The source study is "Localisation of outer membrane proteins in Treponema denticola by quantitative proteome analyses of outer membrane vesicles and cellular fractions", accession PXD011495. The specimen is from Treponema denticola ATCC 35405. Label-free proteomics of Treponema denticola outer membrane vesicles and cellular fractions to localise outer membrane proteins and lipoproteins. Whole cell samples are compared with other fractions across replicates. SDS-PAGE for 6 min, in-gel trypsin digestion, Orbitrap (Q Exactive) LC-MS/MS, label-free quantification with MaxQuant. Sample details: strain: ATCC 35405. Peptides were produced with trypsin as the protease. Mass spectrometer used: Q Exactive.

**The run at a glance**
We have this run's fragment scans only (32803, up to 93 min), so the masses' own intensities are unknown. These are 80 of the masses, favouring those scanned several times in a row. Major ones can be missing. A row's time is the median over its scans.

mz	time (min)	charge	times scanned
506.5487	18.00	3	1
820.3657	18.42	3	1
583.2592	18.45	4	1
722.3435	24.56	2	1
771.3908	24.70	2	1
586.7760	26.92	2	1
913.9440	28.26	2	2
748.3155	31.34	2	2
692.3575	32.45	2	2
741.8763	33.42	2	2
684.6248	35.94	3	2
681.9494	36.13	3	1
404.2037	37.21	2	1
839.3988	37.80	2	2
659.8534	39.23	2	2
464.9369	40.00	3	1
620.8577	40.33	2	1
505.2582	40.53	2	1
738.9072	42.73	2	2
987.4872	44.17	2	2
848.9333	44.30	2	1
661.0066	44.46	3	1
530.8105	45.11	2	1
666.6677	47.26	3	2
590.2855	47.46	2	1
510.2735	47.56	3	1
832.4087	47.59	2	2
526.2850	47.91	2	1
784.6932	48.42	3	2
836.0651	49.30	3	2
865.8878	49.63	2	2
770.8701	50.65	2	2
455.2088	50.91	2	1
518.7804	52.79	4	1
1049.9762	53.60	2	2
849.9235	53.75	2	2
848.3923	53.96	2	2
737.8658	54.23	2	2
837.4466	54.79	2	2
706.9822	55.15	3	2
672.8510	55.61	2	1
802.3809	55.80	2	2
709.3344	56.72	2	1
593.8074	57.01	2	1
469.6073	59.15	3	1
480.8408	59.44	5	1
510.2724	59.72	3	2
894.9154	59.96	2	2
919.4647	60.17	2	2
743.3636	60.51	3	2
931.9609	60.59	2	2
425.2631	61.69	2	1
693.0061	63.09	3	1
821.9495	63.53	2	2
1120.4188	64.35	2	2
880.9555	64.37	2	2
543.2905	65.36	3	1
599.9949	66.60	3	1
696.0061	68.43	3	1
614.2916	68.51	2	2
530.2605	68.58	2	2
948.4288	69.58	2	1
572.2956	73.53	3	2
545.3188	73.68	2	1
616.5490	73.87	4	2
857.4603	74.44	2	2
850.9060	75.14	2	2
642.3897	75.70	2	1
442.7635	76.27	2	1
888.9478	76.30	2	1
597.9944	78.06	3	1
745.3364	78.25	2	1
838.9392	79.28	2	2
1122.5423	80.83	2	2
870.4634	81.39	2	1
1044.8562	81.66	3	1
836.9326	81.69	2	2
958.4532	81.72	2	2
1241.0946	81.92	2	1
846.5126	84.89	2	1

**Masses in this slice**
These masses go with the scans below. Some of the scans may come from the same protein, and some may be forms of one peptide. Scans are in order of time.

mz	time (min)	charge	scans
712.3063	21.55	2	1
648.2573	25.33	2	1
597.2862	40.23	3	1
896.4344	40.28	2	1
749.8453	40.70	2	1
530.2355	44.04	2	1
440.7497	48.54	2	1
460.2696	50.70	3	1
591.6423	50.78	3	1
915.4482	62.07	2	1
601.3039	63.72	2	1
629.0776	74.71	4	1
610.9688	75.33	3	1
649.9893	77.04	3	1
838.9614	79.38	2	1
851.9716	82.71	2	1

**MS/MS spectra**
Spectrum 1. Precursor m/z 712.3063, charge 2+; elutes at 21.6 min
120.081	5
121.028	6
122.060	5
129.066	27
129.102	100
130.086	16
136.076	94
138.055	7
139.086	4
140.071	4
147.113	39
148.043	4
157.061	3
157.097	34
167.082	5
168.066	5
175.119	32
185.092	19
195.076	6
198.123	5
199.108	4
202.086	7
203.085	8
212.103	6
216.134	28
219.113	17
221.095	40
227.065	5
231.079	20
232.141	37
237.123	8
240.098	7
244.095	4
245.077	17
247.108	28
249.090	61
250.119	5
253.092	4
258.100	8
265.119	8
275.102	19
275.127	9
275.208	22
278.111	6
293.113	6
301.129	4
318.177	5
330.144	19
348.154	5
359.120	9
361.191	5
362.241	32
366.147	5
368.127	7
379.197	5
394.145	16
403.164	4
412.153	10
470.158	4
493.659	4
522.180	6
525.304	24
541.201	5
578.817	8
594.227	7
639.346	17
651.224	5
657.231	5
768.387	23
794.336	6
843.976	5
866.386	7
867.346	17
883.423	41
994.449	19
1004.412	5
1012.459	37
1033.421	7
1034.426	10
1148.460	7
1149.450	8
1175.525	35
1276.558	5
Likeliest peptide: M[+15.9949]TYEDENYSKK
Reliability: 99%
Other possibilities: none close
Labelled peaks:
* 129.102 = y1-H2O
* 130.086 = y1-NH3
* 136.076 = imm Y
* 147.113 = y1
* 185.092 = b2-CH4SO
* 198.123 = internal SK-H2O
* 216.134 = internal SK
* 221.095 = a2
* 227.065 = internal ED-H2O
* 231.079 = b2-H2O
* 237.123 = internal TY-CO
* 244.095 = internal EN
* 245.077 = internal ED
* 247.108 = internal TY-H2O
* 249.090 = b2
* 250.119 = internal NY-CO
* 265.119 = internal TY
* 275.102 = internal YE-H2O
* 275.208 = y2
* 278.111 = internal NY
* 293.113 = internal YE
* 348.154 = b3-CH4SO
* 359.120 = internal DEN
* 362.241 = y3
* 379.197 = internal YSK
* 394.145 = b3-H2O
* 412.153 = b3
* 522.180 = internal DENY
* 525.304 = y4
* 541.201 = b4
* 639.346 = y5
* 768.387 = y6
* 866.386 = y7-NH3
* 883.423 = y7
* 994.449 = y8-H2O
* 1012.459 = y8
* 1175.525 = y9
* 1276.558 = y10

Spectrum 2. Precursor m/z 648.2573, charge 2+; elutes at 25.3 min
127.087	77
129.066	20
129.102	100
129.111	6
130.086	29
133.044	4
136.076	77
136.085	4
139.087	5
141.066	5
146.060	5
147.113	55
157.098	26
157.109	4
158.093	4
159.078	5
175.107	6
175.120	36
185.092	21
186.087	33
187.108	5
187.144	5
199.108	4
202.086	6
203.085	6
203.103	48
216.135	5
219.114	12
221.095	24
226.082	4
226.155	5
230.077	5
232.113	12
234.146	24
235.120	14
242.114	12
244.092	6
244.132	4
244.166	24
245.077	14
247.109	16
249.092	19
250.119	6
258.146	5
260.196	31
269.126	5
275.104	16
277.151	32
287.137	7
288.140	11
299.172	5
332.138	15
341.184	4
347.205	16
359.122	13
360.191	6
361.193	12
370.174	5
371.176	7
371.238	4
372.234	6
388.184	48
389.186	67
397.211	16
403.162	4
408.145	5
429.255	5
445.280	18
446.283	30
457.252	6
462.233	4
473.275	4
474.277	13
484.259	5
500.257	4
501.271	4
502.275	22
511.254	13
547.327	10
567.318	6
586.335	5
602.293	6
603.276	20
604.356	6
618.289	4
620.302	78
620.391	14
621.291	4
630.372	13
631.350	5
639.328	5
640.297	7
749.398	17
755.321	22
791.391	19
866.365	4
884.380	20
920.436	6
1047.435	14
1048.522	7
Compared with scan 1, the neutral mass is about 128.10 Da lighter. Shared peaks include that scan's b2 and y1. Shifted by that mass: scan 1's y3 to 234.146 (y2 here), y4 to 397.211 (y3 here), y5 to 511.254 (y4 here), y6 to 640.297 (y5 here), y7 to 755.321 (y6 here).
Likeliest peptide: M[+15.9949]TYEDENYSK
Reliability: 99%
Other possibilities: none close
Labelled peaks:
* 129.102 = y1-H2O
* 130.086 = y1-NH3
* 136.076 = imm Y
* 147.113 = y1
* 185.092 = b2-CH4SO
* 216.135 = y2-H2O
* 221.095 = a2
* 234.146 = y2
* 249.092 = b2
* 359.122 = internal DEN
* 397.211 = y3
* 408.145 = internal YED
* 511.254 = y4
* 640.297 = y5
* 755.321 = y6
* 866.365 = y7-H2O
* 1047.435 = y8

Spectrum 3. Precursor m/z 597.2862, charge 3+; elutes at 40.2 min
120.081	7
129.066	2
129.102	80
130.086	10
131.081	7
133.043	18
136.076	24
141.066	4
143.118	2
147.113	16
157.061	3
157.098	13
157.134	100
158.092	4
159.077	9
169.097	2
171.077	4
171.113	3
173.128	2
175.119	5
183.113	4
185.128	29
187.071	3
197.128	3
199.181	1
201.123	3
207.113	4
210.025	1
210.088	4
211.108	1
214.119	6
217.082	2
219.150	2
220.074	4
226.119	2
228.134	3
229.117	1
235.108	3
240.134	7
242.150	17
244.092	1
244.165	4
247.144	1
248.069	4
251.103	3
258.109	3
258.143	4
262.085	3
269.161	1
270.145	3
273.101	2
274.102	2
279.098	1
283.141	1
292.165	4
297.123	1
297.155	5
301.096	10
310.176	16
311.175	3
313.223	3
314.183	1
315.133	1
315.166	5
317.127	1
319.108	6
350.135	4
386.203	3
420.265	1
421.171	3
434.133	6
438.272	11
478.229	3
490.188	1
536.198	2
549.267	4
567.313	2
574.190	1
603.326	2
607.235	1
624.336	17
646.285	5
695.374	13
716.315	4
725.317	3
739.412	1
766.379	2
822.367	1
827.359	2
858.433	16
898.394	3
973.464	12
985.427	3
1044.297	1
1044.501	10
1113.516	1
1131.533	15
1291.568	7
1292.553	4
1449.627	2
Likeliest peptide: AIGVGTC[+57.0215]SADYAGEKYK
Reliability: 99%
Other possibilities: none close
Labelled peaks:
* 129.066 = internal AG
* 129.102 = y1-H2O
* 130.086 = y1-NH3
* 131.081 = internal GT-CO
* 133.043 = imm C(cam)
* 136.076 = imm Y
* 141.066 = internal GT-H2O
* 143.118 = internal IG-CO
* 147.113 = y1
* 157.098 = internal GV
* 157.134 = a2
* 159.077 = internal GT
* 171.113 = internal IG
* 185.128 = b2
* 187.071 = internal AD
* 207.113 = internal YA-CO
* 214.119 = internal GVG
* 220.074 = internal C[+57.0215]S-CO
* 235.108 = internal YA
* 240.134 = internal EK-H2O
* 242.150 = b3
* 248.069 = internal C[+57.0215]S
* 251.103 = internal DY-CO
* 258.109 = internal AGE
* 258.143 = internal EK
* 262.085 = internal TC[+57.0215]
* 274.102 = internal SAD
* 279.098 = internal DY
* 292.165 = y2-H2O
* 297.155 = internal GEK-H2O
* 301.096 = internal GTC[+57.0215]-H2O
* 310.176 = y2
* 315.166 = internal GEK
* 319.108 = internal GTC[+57.0215]
* 350.135 = internal ADY
* 386.203 = internal AGEK
* 421.171 = internal ADYA
* 434.133 = internal C[+57.0215]SAD
* 438.272 = y3
* 478.229 = y8-H2O++
* 567.313 = y4
* 624.336 = y5
* 646.285 = y11++
* 695.374 = y6
* 716.315 = y13-H2O++
* 725.317 = y13++
* 822.367 = b16++
* 858.433 = y7
* 973.464 = y8
* 1044.501 = y9
* 1113.516 = y10-H2O
* 1131.533 = y10
* 1291.568 = y11
* 1449.627 = y13

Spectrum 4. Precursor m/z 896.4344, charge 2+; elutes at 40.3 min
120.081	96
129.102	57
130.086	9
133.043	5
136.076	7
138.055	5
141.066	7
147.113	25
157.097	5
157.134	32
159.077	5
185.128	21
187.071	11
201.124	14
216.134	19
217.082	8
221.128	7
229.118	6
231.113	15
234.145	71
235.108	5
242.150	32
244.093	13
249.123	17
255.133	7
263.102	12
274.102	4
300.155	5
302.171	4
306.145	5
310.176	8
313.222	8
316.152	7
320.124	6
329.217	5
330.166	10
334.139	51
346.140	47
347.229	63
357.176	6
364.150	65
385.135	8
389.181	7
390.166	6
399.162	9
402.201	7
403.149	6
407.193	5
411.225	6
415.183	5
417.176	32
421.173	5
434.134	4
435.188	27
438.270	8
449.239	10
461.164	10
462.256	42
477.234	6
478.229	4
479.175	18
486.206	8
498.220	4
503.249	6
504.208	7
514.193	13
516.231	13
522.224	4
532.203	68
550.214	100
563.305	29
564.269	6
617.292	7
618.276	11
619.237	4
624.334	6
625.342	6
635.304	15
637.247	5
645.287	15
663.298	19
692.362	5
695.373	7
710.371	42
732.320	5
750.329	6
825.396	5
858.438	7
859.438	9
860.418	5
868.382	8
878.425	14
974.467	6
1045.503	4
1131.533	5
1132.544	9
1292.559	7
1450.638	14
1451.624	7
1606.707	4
Likeliest peptide: AIGVGTC[+57.0215]SADYAGEKYK with an M+2 precursor
Reliability: 85%
Other possibilities: none close
Labelled peaks:
* 129.102 = y1-H2O
* 130.086 = y1-NH3
* 133.043 = imm C(cam)
* 136.076 = imm Y
* 147.113 = y1
* 157.134 = a2
* 185.128 = b2
* 242.150 = b3
* 310.176 = y2
* 438.270 = y3
* 478.229 = y8-H2O++
* 624.334 = y5
* 625.342 = y5 isotope
* 695.373 = y6
* 858.438 = y7
* 859.438 = y7 isotope
* 1131.533 = y10
* 1132.544 = y10 isotope

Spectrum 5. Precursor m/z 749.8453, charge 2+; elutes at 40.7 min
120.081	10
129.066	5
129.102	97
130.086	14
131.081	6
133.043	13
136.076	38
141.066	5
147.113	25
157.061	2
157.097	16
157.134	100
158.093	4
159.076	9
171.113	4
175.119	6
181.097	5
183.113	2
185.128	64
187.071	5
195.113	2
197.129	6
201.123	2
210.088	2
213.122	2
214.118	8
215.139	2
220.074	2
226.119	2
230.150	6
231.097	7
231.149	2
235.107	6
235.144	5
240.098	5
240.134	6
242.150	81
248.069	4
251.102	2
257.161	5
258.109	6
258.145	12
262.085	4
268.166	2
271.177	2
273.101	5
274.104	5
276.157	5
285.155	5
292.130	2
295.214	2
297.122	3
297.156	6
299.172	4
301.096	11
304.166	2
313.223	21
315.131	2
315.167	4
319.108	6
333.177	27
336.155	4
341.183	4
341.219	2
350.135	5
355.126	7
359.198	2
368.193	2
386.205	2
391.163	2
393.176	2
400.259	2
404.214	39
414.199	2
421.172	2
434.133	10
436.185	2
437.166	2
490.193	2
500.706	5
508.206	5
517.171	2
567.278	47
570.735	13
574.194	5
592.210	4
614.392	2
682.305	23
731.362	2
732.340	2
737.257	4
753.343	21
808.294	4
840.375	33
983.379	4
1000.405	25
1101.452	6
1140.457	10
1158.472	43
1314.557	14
Compared with scan 3, this peptide measures about 291.16 Da lighter. Recurring here: that scan's b2, b3 and y1. Shifted by that mass: that scan's y4 to 276.157 (y2 here), y5 to 333.177 (y3 here), y6 to 404.214 (y4 here), y7 to 567.278 (y5 here), y8 to 682.305 (y6 here).
Likeliest peptide: AIGVGTC[+57.0215]SADYAGEK
Reliability: 99%
Other possibilities: none close
Labelled peaks:
* 129.066 = internal AG
* 129.102 = y1-H2O
* 130.086 = y1-NH3
* 131.081 = internal GT-CO
* 133.043 = imm C(cam)
* 136.076 = imm Y
* 141.066 = internal GT-H2O
* 147.113 = y1
* 157.097 = internal GV
* 157.134 = a2
* 159.076 = internal GT
* 171.113 = internal IG
* 185.128 = b2
* 187.071 = internal AD
* 214.118 = internal GVG
* 220.074 = internal C[+57.0215]S-CO
* 235.107 = internal YA
* 240.098 = internal AGE-H2O
* 242.150 = b3
* 248.069 = internal C[+57.0215]S
* 258.109 = internal AGE
* 258.145 = y2-H2O
* 262.085 = internal TC[+57.0215]
* 274.104 = internal SAD
* 276.157 = y2
* 292.130 = internal YAG
* 301.096 = internal GTC[+57.0215]-H2O
* 313.223 = a4
* 315.167 = y3-H2O
* 319.108 = internal GTC[+57.0215]
* 333.177 = y3
* 341.219 = b4
* 350.135 = internal ADY
* 386.205 = y4-H2O
* 404.214 = y4
* 421.172 = internal ADYA
* 434.133 = internal C[+57.0215]SAD
* 437.166 = internal SADY
* 500.706 = y9++
* 567.278 = y5
* 570.735 = y11-H2O++
* 682.305 = y6
* 753.343 = y7
* 840.375 = y8
* 983.379 = y9-NH3
* 1000.405 = y9
* 1101.452 = y10
* 1140.457 = y11-H2O
* 1158.472 = y11
* 1314.557 = y13

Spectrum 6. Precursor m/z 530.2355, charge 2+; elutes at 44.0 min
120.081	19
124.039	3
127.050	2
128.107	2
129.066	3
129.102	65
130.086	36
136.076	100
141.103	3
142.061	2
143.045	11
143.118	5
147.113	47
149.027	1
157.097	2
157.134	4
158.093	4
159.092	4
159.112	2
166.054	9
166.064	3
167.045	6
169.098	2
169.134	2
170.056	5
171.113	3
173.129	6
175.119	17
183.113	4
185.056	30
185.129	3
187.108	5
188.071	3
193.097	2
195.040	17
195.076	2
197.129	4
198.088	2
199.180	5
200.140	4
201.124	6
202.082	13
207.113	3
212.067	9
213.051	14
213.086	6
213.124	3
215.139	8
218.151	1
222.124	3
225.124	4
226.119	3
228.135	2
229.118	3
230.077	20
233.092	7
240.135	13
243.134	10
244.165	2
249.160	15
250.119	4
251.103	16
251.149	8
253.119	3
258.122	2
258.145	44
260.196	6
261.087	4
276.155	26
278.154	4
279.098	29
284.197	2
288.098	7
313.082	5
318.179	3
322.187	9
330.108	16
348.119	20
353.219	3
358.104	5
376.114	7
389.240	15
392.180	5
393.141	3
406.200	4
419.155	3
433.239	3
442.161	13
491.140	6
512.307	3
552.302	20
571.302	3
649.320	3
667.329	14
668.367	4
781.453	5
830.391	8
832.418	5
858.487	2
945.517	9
Likeliest peptide: DNYDYLEK
Reliability: 99%
Other possibilities: none close
Labelled peaks:
* 129.102 = y1-H2O
* 130.086 = y1-NH3
* 136.076 = imm Y
* 147.113 = y1
* 202.082 = a2
* 212.067 = b2-H2O
* 213.051 = b2-NH3
* 215.139 = internal LE-CO
* 225.124 = internal LE-H2O
* 230.077 = b2
* 243.134 = internal LE
* 251.103 = internal YD-CO
* 258.145 = y2-H2O
* 276.155 = y2
* 279.098 = internal YD
* 376.114 = b3-NH3
* 389.240 = y3
* 392.180 = internal DYL
* 393.141 = b3
* 406.200 = internal YLE
* 442.161 = internal YDY
* 491.140 = b4-NH3
* 552.302 = y4
* 649.320 = y5-H2O
* 667.329 = y5
* 830.391 = y6

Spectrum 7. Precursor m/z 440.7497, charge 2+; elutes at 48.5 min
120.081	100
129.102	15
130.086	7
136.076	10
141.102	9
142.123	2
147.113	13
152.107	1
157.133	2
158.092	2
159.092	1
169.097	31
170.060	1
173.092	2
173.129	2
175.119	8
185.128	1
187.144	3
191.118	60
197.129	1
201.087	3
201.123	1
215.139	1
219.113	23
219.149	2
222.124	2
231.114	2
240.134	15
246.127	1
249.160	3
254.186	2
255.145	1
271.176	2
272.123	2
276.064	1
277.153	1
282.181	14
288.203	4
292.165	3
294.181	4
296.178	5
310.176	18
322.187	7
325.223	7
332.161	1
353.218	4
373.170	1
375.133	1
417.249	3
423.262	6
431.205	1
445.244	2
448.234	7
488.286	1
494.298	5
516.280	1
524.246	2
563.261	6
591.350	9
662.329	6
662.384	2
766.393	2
Likeliest peptide: AFAPAIYK
Reliability: 99%
Other possibilities: none close
Labelled peaks:
* 120.081 = imm F
* 129.102 = y1-H2O
* 130.086 = y1-NH3
* 136.076 = imm Y
* 141.102 = internal AP-CO
* 147.113 = y1
* 157.133 = internal AI-CO
* 169.097 = internal AP
* 185.128 = internal AI
* 191.118 = a2
* 219.113 = b2
* 240.134 = internal APA
* 249.160 = internal IY-CO
* 277.153 = internal IY
* 282.181 = internal PAI
* 292.165 = y2-H2O
* 296.178 = y5++
* 310.176 = y2
* 353.218 = internal APAI
* 423.262 = y3
* 445.244 = internal PAIY
* 494.298 = y4
* 591.350 = y5
* 662.384 = y6

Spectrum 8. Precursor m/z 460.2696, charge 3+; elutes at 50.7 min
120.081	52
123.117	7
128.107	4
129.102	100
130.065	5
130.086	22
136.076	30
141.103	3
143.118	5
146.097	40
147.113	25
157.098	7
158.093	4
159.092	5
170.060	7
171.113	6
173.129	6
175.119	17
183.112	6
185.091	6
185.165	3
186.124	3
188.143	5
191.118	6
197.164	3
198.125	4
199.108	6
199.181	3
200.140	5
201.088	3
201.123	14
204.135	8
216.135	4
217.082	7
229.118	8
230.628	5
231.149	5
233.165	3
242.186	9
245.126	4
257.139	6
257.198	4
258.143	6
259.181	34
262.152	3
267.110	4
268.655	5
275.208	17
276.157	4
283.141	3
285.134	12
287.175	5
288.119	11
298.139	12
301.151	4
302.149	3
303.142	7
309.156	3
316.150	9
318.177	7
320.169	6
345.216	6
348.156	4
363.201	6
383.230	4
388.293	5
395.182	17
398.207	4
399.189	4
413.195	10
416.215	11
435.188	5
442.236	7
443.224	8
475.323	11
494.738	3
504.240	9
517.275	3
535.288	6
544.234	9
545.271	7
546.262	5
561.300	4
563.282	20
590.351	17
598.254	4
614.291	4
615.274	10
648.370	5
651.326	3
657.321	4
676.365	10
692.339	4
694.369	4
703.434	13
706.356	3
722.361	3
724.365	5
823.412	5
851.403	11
Likeliest peptide: KSEAFILDSLKK
Reliability: 99%
Other possibilities: none close
Labelled peaks:
* 120.081 = imm F
* 129.102 = y1-H2O
* 130.086 = y1-NH3
* 147.113 = y1
* 198.125 = b2-H2O
* 199.108 = b2-NH3
* 216.135 = b2
* 257.198 = y2-H2O
* 275.208 = y2
* 288.119 = internal SEA
* 298.139 = internal LDS-H2O
* 316.150 = internal LDS
* 348.156 = internal EAF
* 388.293 = y3
* 398.207 = b4-H2O
* 399.189 = b4-NH3
* 416.215 = b4
* 435.188 = internal SEAF
* 475.323 = y4
* 535.288 = a5
* 545.271 = b5-H2O
* 563.282 = b5
* 590.351 = y5
* 648.370 = a6
* 676.365 = b6
* 703.434 = y6

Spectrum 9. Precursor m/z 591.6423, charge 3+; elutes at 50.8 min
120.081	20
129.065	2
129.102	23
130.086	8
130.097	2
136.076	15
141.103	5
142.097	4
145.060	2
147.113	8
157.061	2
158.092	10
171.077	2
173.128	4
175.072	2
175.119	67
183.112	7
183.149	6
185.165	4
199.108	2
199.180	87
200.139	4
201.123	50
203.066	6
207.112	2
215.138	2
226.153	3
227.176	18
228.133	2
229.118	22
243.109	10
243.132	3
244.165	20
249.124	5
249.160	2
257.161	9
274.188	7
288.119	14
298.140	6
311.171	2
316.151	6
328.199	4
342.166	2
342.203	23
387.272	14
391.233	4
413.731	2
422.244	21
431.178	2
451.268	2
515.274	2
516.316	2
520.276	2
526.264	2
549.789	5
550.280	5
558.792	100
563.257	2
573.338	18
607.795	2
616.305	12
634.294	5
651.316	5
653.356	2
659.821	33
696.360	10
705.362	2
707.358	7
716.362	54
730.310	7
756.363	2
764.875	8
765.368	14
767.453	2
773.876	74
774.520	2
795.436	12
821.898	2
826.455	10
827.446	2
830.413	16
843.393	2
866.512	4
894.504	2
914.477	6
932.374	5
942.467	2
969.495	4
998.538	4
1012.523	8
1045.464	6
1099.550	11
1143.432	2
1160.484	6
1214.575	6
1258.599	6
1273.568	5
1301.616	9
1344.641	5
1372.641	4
Likeliest peptide: IIDLSDSGENRGEIVR
Reliability: 99%
Other possibilities: none close
Labelled peaks:
* 145.060 = internal SG
* 158.092 = y1-NH3
* 173.128 = internal LS-CO
* 175.072 = internal SD-CO
* 175.119 = y1
* 183.112 = internal LS-H2O
* 199.180 = a2
* 201.123 = internal LS
* 203.066 = internal SD
* 215.138 = internal EI-CO
* 227.176 = b2
* 229.118 = internal ID
* 243.132 = internal EI
* 257.161 = y2-NH3
* 274.188 = y2
* 298.140 = internal DLS-H2O
* 316.151 = internal DLS
* 342.203 = b3
* 387.272 = y3
* 413.731 = y7-NH3++
* 422.244 = y7++
* 431.178 = internal DLSD
* 515.274 = y9++
* 516.316 = y4
* 549.789 = y10-H2O++
* 550.280 = y10-NH3++
* 558.792 = y10++
* 573.338 = y5
* 607.795 = y11-NH3++
* 616.305 = y11++
* 659.821 = y12++
* 707.358 = y13-H2O++
* 716.362 = y13++
* 764.875 = y14-H2O++
* 765.368 = y14-NH3++
* 773.876 = y14++
* 821.898 = y15-NH3++
* 826.455 = y7-NH3
* 830.413 = y15++
* 1012.523 = y9-NH3
* 1099.550 = y10-NH3
* 1214.575 = y11-NH3
* 1301.616 = y12-NH3
Apparently also in the isolation window: RYNEAVQSYNVYIR (3+, m/z 592.30): y3 451.268, b4 563.257, b5 634.294, y6 827.446, y7 914.477

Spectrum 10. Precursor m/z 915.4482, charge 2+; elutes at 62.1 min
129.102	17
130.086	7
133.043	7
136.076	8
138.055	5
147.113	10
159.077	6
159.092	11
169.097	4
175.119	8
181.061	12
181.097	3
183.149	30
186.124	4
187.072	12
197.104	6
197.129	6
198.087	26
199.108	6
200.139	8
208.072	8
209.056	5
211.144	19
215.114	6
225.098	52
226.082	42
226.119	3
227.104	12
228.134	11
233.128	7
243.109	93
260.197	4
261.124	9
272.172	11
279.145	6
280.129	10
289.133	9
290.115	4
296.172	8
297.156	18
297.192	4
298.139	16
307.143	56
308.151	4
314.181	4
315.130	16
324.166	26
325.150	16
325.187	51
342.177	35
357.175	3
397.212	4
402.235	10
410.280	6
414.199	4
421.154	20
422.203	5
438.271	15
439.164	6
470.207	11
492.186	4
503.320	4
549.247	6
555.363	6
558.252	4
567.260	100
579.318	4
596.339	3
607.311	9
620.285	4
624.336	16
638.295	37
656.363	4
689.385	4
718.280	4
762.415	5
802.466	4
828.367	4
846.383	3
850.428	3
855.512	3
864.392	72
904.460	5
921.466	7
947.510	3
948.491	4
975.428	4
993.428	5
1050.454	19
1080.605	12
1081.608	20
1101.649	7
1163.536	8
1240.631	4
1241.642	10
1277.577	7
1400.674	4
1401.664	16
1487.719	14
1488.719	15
Likeliest peptide: QNVPLNLGEPEAPYC[+57.0215]K with an M+1 precursor
Reliability: 99%
Other possibilities: none close
Labelled peaks:
* 129.102 = y1-H2O
* 130.086 = y1-NH3
* 133.043 = imm C(cam)
* 136.076 = imm Y
* 147.113 = y1
* 159.077 = internal GE-CO
* 169.097 = internal AP
* 183.149 = internal PL-CO
* 187.072 = internal GE
* 197.129 = internal VP
* 199.108 = internal EP-CO
* 200.139 = internal LN-CO
* 211.144 = internal PL
* 215.114 = a2
* 225.098 = b2-H2O
* 226.082 = b2-NH3
* 227.104 = internal EP
* 228.134 = internal LN
* 233.128 = internal PY-CO
* 243.109 = b2
* 261.124 = internal PY
* 280.129 = internal PEA-H2O
* 289.133 = y2-H2O
* 290.115 = y2-NH3
* 298.139 = internal PEA
* 307.143 = y2
* 314.181 = a3
* 324.166 = b3-H2O
* 325.150 = b3-NH3
* 325.187 = internal PLN
* 342.177 = b3
* 414.199 = internal NLGE
* 421.154 = internal PYC[+57.0215]
* 422.203 = b4-NH3
* 438.271 = internal PLNL
* 470.207 = y3
* 549.247 = y4-H2O
* 558.252 = internal PEAPY
* 567.260 = y4
* 624.336 = internal PLNLGE
* 638.295 = y5
* 762.415 = b7-NH3
* 846.383 = y7-H2O
* 864.392 = y7
* 975.428 = y8-H2O
* 993.428 = y8
* 1050.454 = y9
* 1163.536 = y10
* 1277.577 = y11
* 1487.719 = y13
* 1488.719 = y13 isotope

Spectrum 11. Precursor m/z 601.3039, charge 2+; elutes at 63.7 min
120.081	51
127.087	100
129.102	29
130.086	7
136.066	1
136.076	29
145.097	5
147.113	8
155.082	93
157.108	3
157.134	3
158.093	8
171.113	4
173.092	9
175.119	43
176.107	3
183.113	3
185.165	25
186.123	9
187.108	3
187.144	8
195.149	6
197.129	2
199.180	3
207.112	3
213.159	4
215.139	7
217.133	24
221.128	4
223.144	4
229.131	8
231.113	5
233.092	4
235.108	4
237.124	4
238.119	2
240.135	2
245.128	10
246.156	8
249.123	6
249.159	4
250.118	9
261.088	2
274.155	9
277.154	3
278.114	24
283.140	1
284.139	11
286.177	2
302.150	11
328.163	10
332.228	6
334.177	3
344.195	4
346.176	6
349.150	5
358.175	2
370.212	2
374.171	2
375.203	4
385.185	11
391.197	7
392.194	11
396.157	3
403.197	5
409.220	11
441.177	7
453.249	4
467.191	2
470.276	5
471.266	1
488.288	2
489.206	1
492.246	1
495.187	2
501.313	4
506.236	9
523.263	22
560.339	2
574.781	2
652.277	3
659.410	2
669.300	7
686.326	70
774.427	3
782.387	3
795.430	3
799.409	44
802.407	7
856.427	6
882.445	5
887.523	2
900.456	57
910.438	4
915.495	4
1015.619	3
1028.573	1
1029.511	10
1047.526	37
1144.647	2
Likeliest peptide: GPFTLYNYAR
Reliability: 99%
Other possibilities: none close
Labelled peaks:
* 120.081 = imm F
* 127.087 = a2
* 136.076 = imm Y
* 155.082 = b2
* 157.108 = y1-H2O
* 158.093 = y1-NH3
* 175.119 = y1
* 187.144 = internal TL-CO
* 197.129 = internal TL-H2O
* 207.112 = internal YA-CO
* 215.139 = internal TL
* 217.133 = internal PF-CO
* 221.128 = internal FT-CO
* 229.131 = y2-NH3
* 231.113 = internal FT-H2O
* 235.108 = internal YA
* 245.128 = internal PF
* 246.156 = y2
* 249.123 = internal FT
* 249.159 = internal LY-CO
* 250.118 = internal YN-CO
* 274.155 = a3
* 277.154 = internal LY
* 278.114 = internal YN
* 284.139 = b3-H2O
* 302.150 = b3
* 328.163 = internal PFT-H2O
* 346.176 = internal PFT
* 349.150 = internal NYA
* 375.203 = a4
* 385.185 = b4-H2O
* 391.197 = internal LYN
* 392.194 = y3-NH3
* 403.197 = b4
* 409.220 = y3
* 441.177 = internal YNY
* 492.246 = internal TLYN
* 506.236 = y4-NH3
* 523.263 = y4
* 669.300 = y5-NH3
* 686.326 = y5
* 782.387 = y6-NH3
* 799.409 = y6
* 882.445 = y7-H2O
* 900.456 = y7
* 1029.511 = y8-H2O
* 1047.526 = y8
Apparently also in the isolation window: VIGSGPFEKLDVLDGKK (3+, m/z 601.34): y1 147.113, b2 213.159, y3 332.228, y5 560.339, y6 659.410, y8 887.523, b9 915.495, y9 1015.619, b10 1028.573

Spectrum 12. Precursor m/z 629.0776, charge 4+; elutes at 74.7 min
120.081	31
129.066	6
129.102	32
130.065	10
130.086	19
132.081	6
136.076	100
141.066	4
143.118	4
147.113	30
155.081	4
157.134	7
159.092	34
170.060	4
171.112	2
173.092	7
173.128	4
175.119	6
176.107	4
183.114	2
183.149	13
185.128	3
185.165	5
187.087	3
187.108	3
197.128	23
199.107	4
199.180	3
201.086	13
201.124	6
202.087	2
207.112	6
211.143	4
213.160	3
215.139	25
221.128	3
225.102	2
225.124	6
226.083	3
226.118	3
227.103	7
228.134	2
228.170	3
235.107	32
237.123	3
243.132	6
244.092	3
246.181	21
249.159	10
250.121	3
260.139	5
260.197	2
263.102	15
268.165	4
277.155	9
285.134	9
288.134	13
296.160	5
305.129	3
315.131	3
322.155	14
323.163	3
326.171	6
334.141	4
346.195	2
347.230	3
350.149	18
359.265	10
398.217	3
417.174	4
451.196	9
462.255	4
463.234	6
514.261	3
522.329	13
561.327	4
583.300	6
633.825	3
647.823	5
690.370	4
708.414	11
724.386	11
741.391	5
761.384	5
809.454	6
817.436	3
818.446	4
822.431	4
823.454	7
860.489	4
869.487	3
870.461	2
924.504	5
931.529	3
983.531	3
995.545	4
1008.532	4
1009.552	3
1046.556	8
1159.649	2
Likeliest peptide: ELAENNKLRDELNYTWYIVK with an M+2 precursor
Reliability: 75%
Other possibilities: ELAENN[+0.9840]KLRDELNYTWYIVK with an M+1 precursor (confidence 5%)
A deamidated peptide is hard to tell from a heavier isotope of the unmodified one.
Labelled peaks (first sequence):
* 129.102 = y1-H2O
* 130.086 = y1-NH3
* 136.076 = imm Y
* 147.113 = y1
* 159.092 = imm W
* 215.139 = a2
* 225.124 = b2-H2O
* 228.170 = y2-H2O
* 243.132 = b2
* 246.181 = y2
* 296.160 = b3-H2O
* 315.131 = internal AEN
* 346.195 = y5-NH3++
* 359.265 = y3
* 451.196 = internal YTW
* 463.234 = internal WYI
* 514.261 = internal LRDE
* 522.329 = y4
* 583.300 = b10-H2O++
* 647.823 = b11-H2O++
* 690.370 = y16+++
* 708.414 = y5
* 761.384 = b13-H2O++
* 809.454 = y6

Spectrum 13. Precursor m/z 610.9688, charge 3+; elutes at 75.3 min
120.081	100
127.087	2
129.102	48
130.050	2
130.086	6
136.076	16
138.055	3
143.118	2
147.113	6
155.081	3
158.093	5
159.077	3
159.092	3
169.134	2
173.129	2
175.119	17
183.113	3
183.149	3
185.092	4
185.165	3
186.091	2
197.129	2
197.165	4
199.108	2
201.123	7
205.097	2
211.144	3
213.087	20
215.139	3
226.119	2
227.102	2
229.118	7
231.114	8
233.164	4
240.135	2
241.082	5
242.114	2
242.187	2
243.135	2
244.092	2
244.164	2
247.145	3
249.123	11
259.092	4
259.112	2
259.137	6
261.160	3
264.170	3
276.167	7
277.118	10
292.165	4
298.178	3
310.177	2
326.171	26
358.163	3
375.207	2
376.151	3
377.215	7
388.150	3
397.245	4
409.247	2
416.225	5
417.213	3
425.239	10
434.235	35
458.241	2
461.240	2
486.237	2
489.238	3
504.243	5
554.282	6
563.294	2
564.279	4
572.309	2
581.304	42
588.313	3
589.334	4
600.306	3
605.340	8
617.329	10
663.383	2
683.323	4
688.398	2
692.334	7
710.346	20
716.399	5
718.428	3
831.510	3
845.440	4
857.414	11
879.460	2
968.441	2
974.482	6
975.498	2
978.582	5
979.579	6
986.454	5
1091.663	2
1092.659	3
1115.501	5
Likeliest peptide: KYPDIVEEFEFGTTR
Reliability: 99%
Other possibilities: none close
Labelled peaks:
* 120.081 = imm F
* 136.076 = imm Y
* 158.093 = y1-NH3
* 159.077 = internal GT
* 175.119 = y1
* 185.092 = internal PD-CO
* 201.123 = internal DI-CO
* 205.097 = internal FG
* 213.087 = internal PD
* 229.118 = internal DI
* 241.082 = internal EE-H2O
* 249.123 = internal EF-CO
* 259.092 = internal EE
* 259.137 = y2-NH3
* 264.170 = a2
* 276.167 = y2
* 277.118 = internal EF
* 292.165 = b2
* 326.171 = internal PDI
* 358.163 = internal VEE
* 376.151 = internal YPD
* 377.215 = y3
* 416.225 = y4-H2O
* 417.213 = y4-NH3
* 425.239 = internal PDIV
* 434.235 = y4
* 486.237 = b4-H2O
* 504.243 = b4
* 554.282 = internal PDIVE
* 563.294 = y5-H2O
* 564.279 = y5-NH3
* 581.304 = y5
* 589.334 = a5
* 600.306 = b5-NH3
* 617.329 = b5
* 683.323 = internal PDIVEE
* 688.398 = a6
* 692.334 = y6-H2O
* 710.346 = y6
* 716.399 = b6
* 845.440 = b7
* 857.414 = y7
* 968.441 = y8-H2O
* 974.482 = b8
* 986.454 = y8
* 1115.501 = y9

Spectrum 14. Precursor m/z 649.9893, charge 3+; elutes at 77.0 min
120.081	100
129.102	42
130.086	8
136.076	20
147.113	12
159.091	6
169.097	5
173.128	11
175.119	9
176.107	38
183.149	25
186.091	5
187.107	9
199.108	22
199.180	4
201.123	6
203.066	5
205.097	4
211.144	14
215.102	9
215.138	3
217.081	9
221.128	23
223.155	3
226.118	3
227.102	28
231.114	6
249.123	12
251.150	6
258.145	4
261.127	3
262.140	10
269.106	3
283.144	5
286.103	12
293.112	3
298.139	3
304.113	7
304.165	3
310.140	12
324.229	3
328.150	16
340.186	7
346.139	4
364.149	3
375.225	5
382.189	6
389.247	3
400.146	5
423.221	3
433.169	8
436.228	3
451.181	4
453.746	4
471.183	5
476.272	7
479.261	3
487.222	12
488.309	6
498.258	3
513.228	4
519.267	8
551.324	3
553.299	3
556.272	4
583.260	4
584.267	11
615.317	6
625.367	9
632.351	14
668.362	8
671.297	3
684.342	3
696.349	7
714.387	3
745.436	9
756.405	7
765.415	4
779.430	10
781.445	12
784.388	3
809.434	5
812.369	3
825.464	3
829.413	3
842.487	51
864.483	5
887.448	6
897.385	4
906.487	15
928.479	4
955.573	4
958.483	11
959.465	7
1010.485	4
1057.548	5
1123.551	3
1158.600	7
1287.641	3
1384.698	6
Likeliest peptide: FTDSIPETVAMMHLIDK
Reliability: 99%
Other possibilities: none close
Labelled peaks:
* 120.081 = imm F
* 129.102 = y1-H2O
* 130.086 = y1-NH3
* 147.113 = y1
* 221.128 = a2
* 231.114 = b2-H2O
* 249.123 = b2
* 262.140 = y2
* 286.103 = internal TDS-H2O
* 304.113 = internal TDS
* 310.140 = internal PET-H2O
* 328.150 = internal PET
* 340.186 = internal IPE
* 346.139 = b3-H2O
* 364.149 = b3
* 375.225 = y3
* 382.189 = internal MHL
* 400.146 = internal MMH
* 433.169 = b4-H2O
* 451.181 = b4
* 471.183 = internal AMMH
* 479.261 = internal HLID
* 488.309 = y4
* 498.258 = internal PETVA
* 513.228 = internal MMHL
* 625.367 = y5
* 684.342 = y12-NH3++
* 756.405 = y6
* 784.388 = y14-NH3++
* 887.448 = y7
* 958.483 = y8
* 1057.548 = y9
* 1158.600 = y10
* 1287.641 = y11
* 1384.698 = y12
Apparently also in the isolation window: VDVKPEIM[+15.9949]IPLIM[+15.9949]NFR (3+, m/z 649.69): y1 175.119, b2 215.102, y3 436.228, b6 668.362, y5 696.349, b7 781.445, y6 809.434, y7 906.487, b8 928.479

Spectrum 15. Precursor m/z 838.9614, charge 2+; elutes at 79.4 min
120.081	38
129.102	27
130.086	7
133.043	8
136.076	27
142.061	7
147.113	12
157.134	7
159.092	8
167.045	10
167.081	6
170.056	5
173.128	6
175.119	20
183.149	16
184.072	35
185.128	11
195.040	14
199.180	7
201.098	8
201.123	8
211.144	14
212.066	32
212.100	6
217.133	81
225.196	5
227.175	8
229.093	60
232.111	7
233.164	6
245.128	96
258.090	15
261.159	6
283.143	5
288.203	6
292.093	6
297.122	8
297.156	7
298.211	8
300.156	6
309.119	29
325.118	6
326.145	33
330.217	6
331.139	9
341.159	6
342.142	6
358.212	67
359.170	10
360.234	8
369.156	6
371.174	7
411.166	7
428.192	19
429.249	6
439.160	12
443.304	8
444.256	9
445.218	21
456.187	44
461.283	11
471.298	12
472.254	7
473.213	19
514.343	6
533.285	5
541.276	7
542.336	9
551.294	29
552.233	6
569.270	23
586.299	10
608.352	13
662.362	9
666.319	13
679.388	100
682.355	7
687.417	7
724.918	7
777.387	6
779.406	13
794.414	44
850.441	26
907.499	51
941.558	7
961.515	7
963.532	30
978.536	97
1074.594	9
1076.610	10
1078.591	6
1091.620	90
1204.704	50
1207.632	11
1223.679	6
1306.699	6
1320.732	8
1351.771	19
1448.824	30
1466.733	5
Likeliest peptide: NNPFLLALDAFTGRK
Reliability: 99%
Other possibilities: none close
Labelled peaks:
* 120.081 = imm F
* 129.102 = y1-H2O
* 130.086 = y1-NH3
* 147.113 = y1
* 157.134 = internal LA-CO
* 185.128 = internal LA
* 199.180 = internal LL-CO
* 201.098 = a2
* 212.066 = b2-NH3
* 217.133 = internal PF-CO
* 227.175 = internal LL
* 229.093 = b2
* 233.164 = internal FL-CO
* 245.128 = internal PF
* 261.159 = internal FL
* 298.211 = internal LLA
* 300.156 = internal ALD
* 309.119 = b3-NH3
* 326.145 = b3
* 358.212 = internal PFL
* 359.170 = internal NPF
* 360.234 = y3
* 444.256 = y4-NH3
* 445.218 = a4
* 456.187 = b4-NH3
* 461.283 = y4
* 471.298 = internal PFLL
* 472.254 = internal NPFL
* 473.213 = b4
* 542.336 = internal PFLLA
* 569.270 = b5-NH3
* 586.299 = b5
* 608.352 = y5
* 662.362 = y6-NH3
* 679.388 = y6
* 682.355 = b6-NH3
* 724.918 = y13++
* 777.387 = y7-NH3
* 794.414 = y7
* 907.499 = y8
* 961.515 = y9-NH3
* 978.536 = y9
* 1074.594 = y10-NH3
* 1091.620 = y10
* 1204.704 = y11
* 1351.771 = y12
* 1448.824 = y13
Apparently also in the isolation window: LPC[+57.0215]VEDYLSVVLNR (2+, m/z 838.94): y1 175.119, b2 211.144, b3 371.174, y6 687.417, y9 1078.591, y10 1207.632, y11 1306.699, y12 1466.733

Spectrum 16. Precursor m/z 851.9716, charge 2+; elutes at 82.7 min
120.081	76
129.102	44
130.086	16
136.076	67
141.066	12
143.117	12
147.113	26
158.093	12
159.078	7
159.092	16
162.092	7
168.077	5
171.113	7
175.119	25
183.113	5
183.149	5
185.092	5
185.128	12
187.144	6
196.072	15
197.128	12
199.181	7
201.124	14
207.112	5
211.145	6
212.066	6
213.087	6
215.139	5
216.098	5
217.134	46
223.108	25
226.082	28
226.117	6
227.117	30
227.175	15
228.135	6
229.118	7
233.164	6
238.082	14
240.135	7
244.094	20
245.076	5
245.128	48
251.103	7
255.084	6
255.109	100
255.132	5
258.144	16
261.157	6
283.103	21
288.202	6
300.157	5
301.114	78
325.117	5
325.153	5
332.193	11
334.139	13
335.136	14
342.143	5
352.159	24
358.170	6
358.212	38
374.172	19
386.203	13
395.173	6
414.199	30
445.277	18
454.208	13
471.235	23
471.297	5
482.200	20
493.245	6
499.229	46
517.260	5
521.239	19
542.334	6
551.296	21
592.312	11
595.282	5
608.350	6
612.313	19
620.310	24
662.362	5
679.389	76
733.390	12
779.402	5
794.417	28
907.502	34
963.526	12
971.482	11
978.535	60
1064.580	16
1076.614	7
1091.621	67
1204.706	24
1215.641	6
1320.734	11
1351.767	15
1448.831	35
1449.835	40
Compared with scan 15, the neutral mass is about 26.02 Da heavier. Recurring here: that scan's y6, y7, y8, y9, y10, y11, y12 and y13. Moved by the same mass: scan 15's b2 to 255.109, b3 to 352.159, b4 to 499.229, b5 to 612.313.
Likeliest peptide: [+26.0157]-NNPFLLALDAFTGRK
Reliability: 85%
Other possibilities: none close
Labelled peaks:
* 120.081 = imm F
* 129.102 = y1-H2O
* 130.086 = y1-NH3
* 141.066 = b1
* 147.113 = y1
* 185.128 = internal LA
* 199.181 = internal LL-CO
* 201.124 = internal LD-CO
* 217.134 = internal PF-CO
* 227.117 = a2
* 227.175 = internal LL
* 229.118 = internal LD
* 233.164 = internal FL-CO
* 238.082 = b2-NH3
* 245.128 = internal PF
* 255.109 = b2
* 261.157 = internal FL
* 300.157 = internal ALD
* 334.139 = internal DAF
* 335.136 = b3-NH3
* 352.159 = b3
* 358.212 = internal PFL
* 471.235 = a4
* 471.297 = internal PFLL
* 482.200 = b4-NH3
* 499.229 = b4
* 542.334 = internal PFLLA
* 595.282 = b5-NH3
* 608.350 = y5
* 612.313 = b5
* 662.362 = y6-NH3
* 679.389 = y6
* 779.402 = b7-NH3
* 794.417 = y7
* 907.502 = y8
* 978.535 = y9
* 1091.621 = y10
* 1204.706 = y11
* 1351.767 = y12
* 1448.831 = y13
* 1449.835 = y13 isotope

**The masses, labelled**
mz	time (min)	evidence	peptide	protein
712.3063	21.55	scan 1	M[+15.9949]TYEDENYSKK	Zinc carboxypeptidase family protein (Q73QP4)
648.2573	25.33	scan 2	M[+15.9949]TYEDENYSK	Zinc carboxypeptidase family protein (Q73QP4)
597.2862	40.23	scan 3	AIGVGTC[+57.0215]SADYAGEKYK	Zinc carboxypeptidase family protein (Q73QP4)
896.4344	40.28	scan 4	AIGVGTC[+57.0215]SADYAGEKYK with an M+2 precursor	Zinc carboxypeptidase family protein (Q73QP4)
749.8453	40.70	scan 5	AIGVGTC[+57.0215]SADYAGEK	Zinc carboxypeptidase family protein (Q73QP4)
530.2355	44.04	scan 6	DNYDYLEK	Zinc carboxypeptidase family protein (Q73QP4)
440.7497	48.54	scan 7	AFAPAIYK	Zinc carboxypeptidase family protein (Q73QP4)
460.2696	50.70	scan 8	KSEAFILDSLKK	Zinc carboxypeptidase family protein (Q73QP4)
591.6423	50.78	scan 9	IIDLSDSGENRGEIVR	Zinc carboxypeptidase family protein (Q73QP4)
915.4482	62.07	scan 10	QNVPLNLGEPEAPYC[+57.0215]K with an M+1 precursor	Zinc carboxypeptidase family protein (Q73QP4)
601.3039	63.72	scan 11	GPFTLYNYAR	Zinc carboxypeptidase family protein (Q73QP4)
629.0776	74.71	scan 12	ELAENNKLRDELNYTWYIVK with an M+2 precursor (uncertain)	Zinc carboxypeptidase family protein (Q73QP4), if the peptide is right
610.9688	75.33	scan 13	KYPDIVEEFEFGTTR	Zinc carboxypeptidase family protein (Q73QP4)
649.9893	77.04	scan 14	FTDSIPETVAMMHLIDK	Zinc carboxypeptidase family protein (Q73QP4)
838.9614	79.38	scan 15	NNPFLLALDAFTGRK	Zinc carboxypeptidase family protein (Q73QP4)
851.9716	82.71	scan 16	[+26.0157]-NNPFLLALDAFTGRK	Zinc carboxypeptidase family protein (Q73QP4)

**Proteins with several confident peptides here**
- Scans 1, 2, 3, 4, 5, 6, 7, 8, 9, 10, 11, 13, 14, 15 and 16: 13 peptides of Zinc carboxypeptidase family protein (TDE_0399, Q73QP4). These scans cover residues 16-30, 105-114, 138-154, 193-216, 222-229, 238-254, 270-285, 293-304, 312-326 and 335-345 of its 445 residues. Scan 12 may belong here too.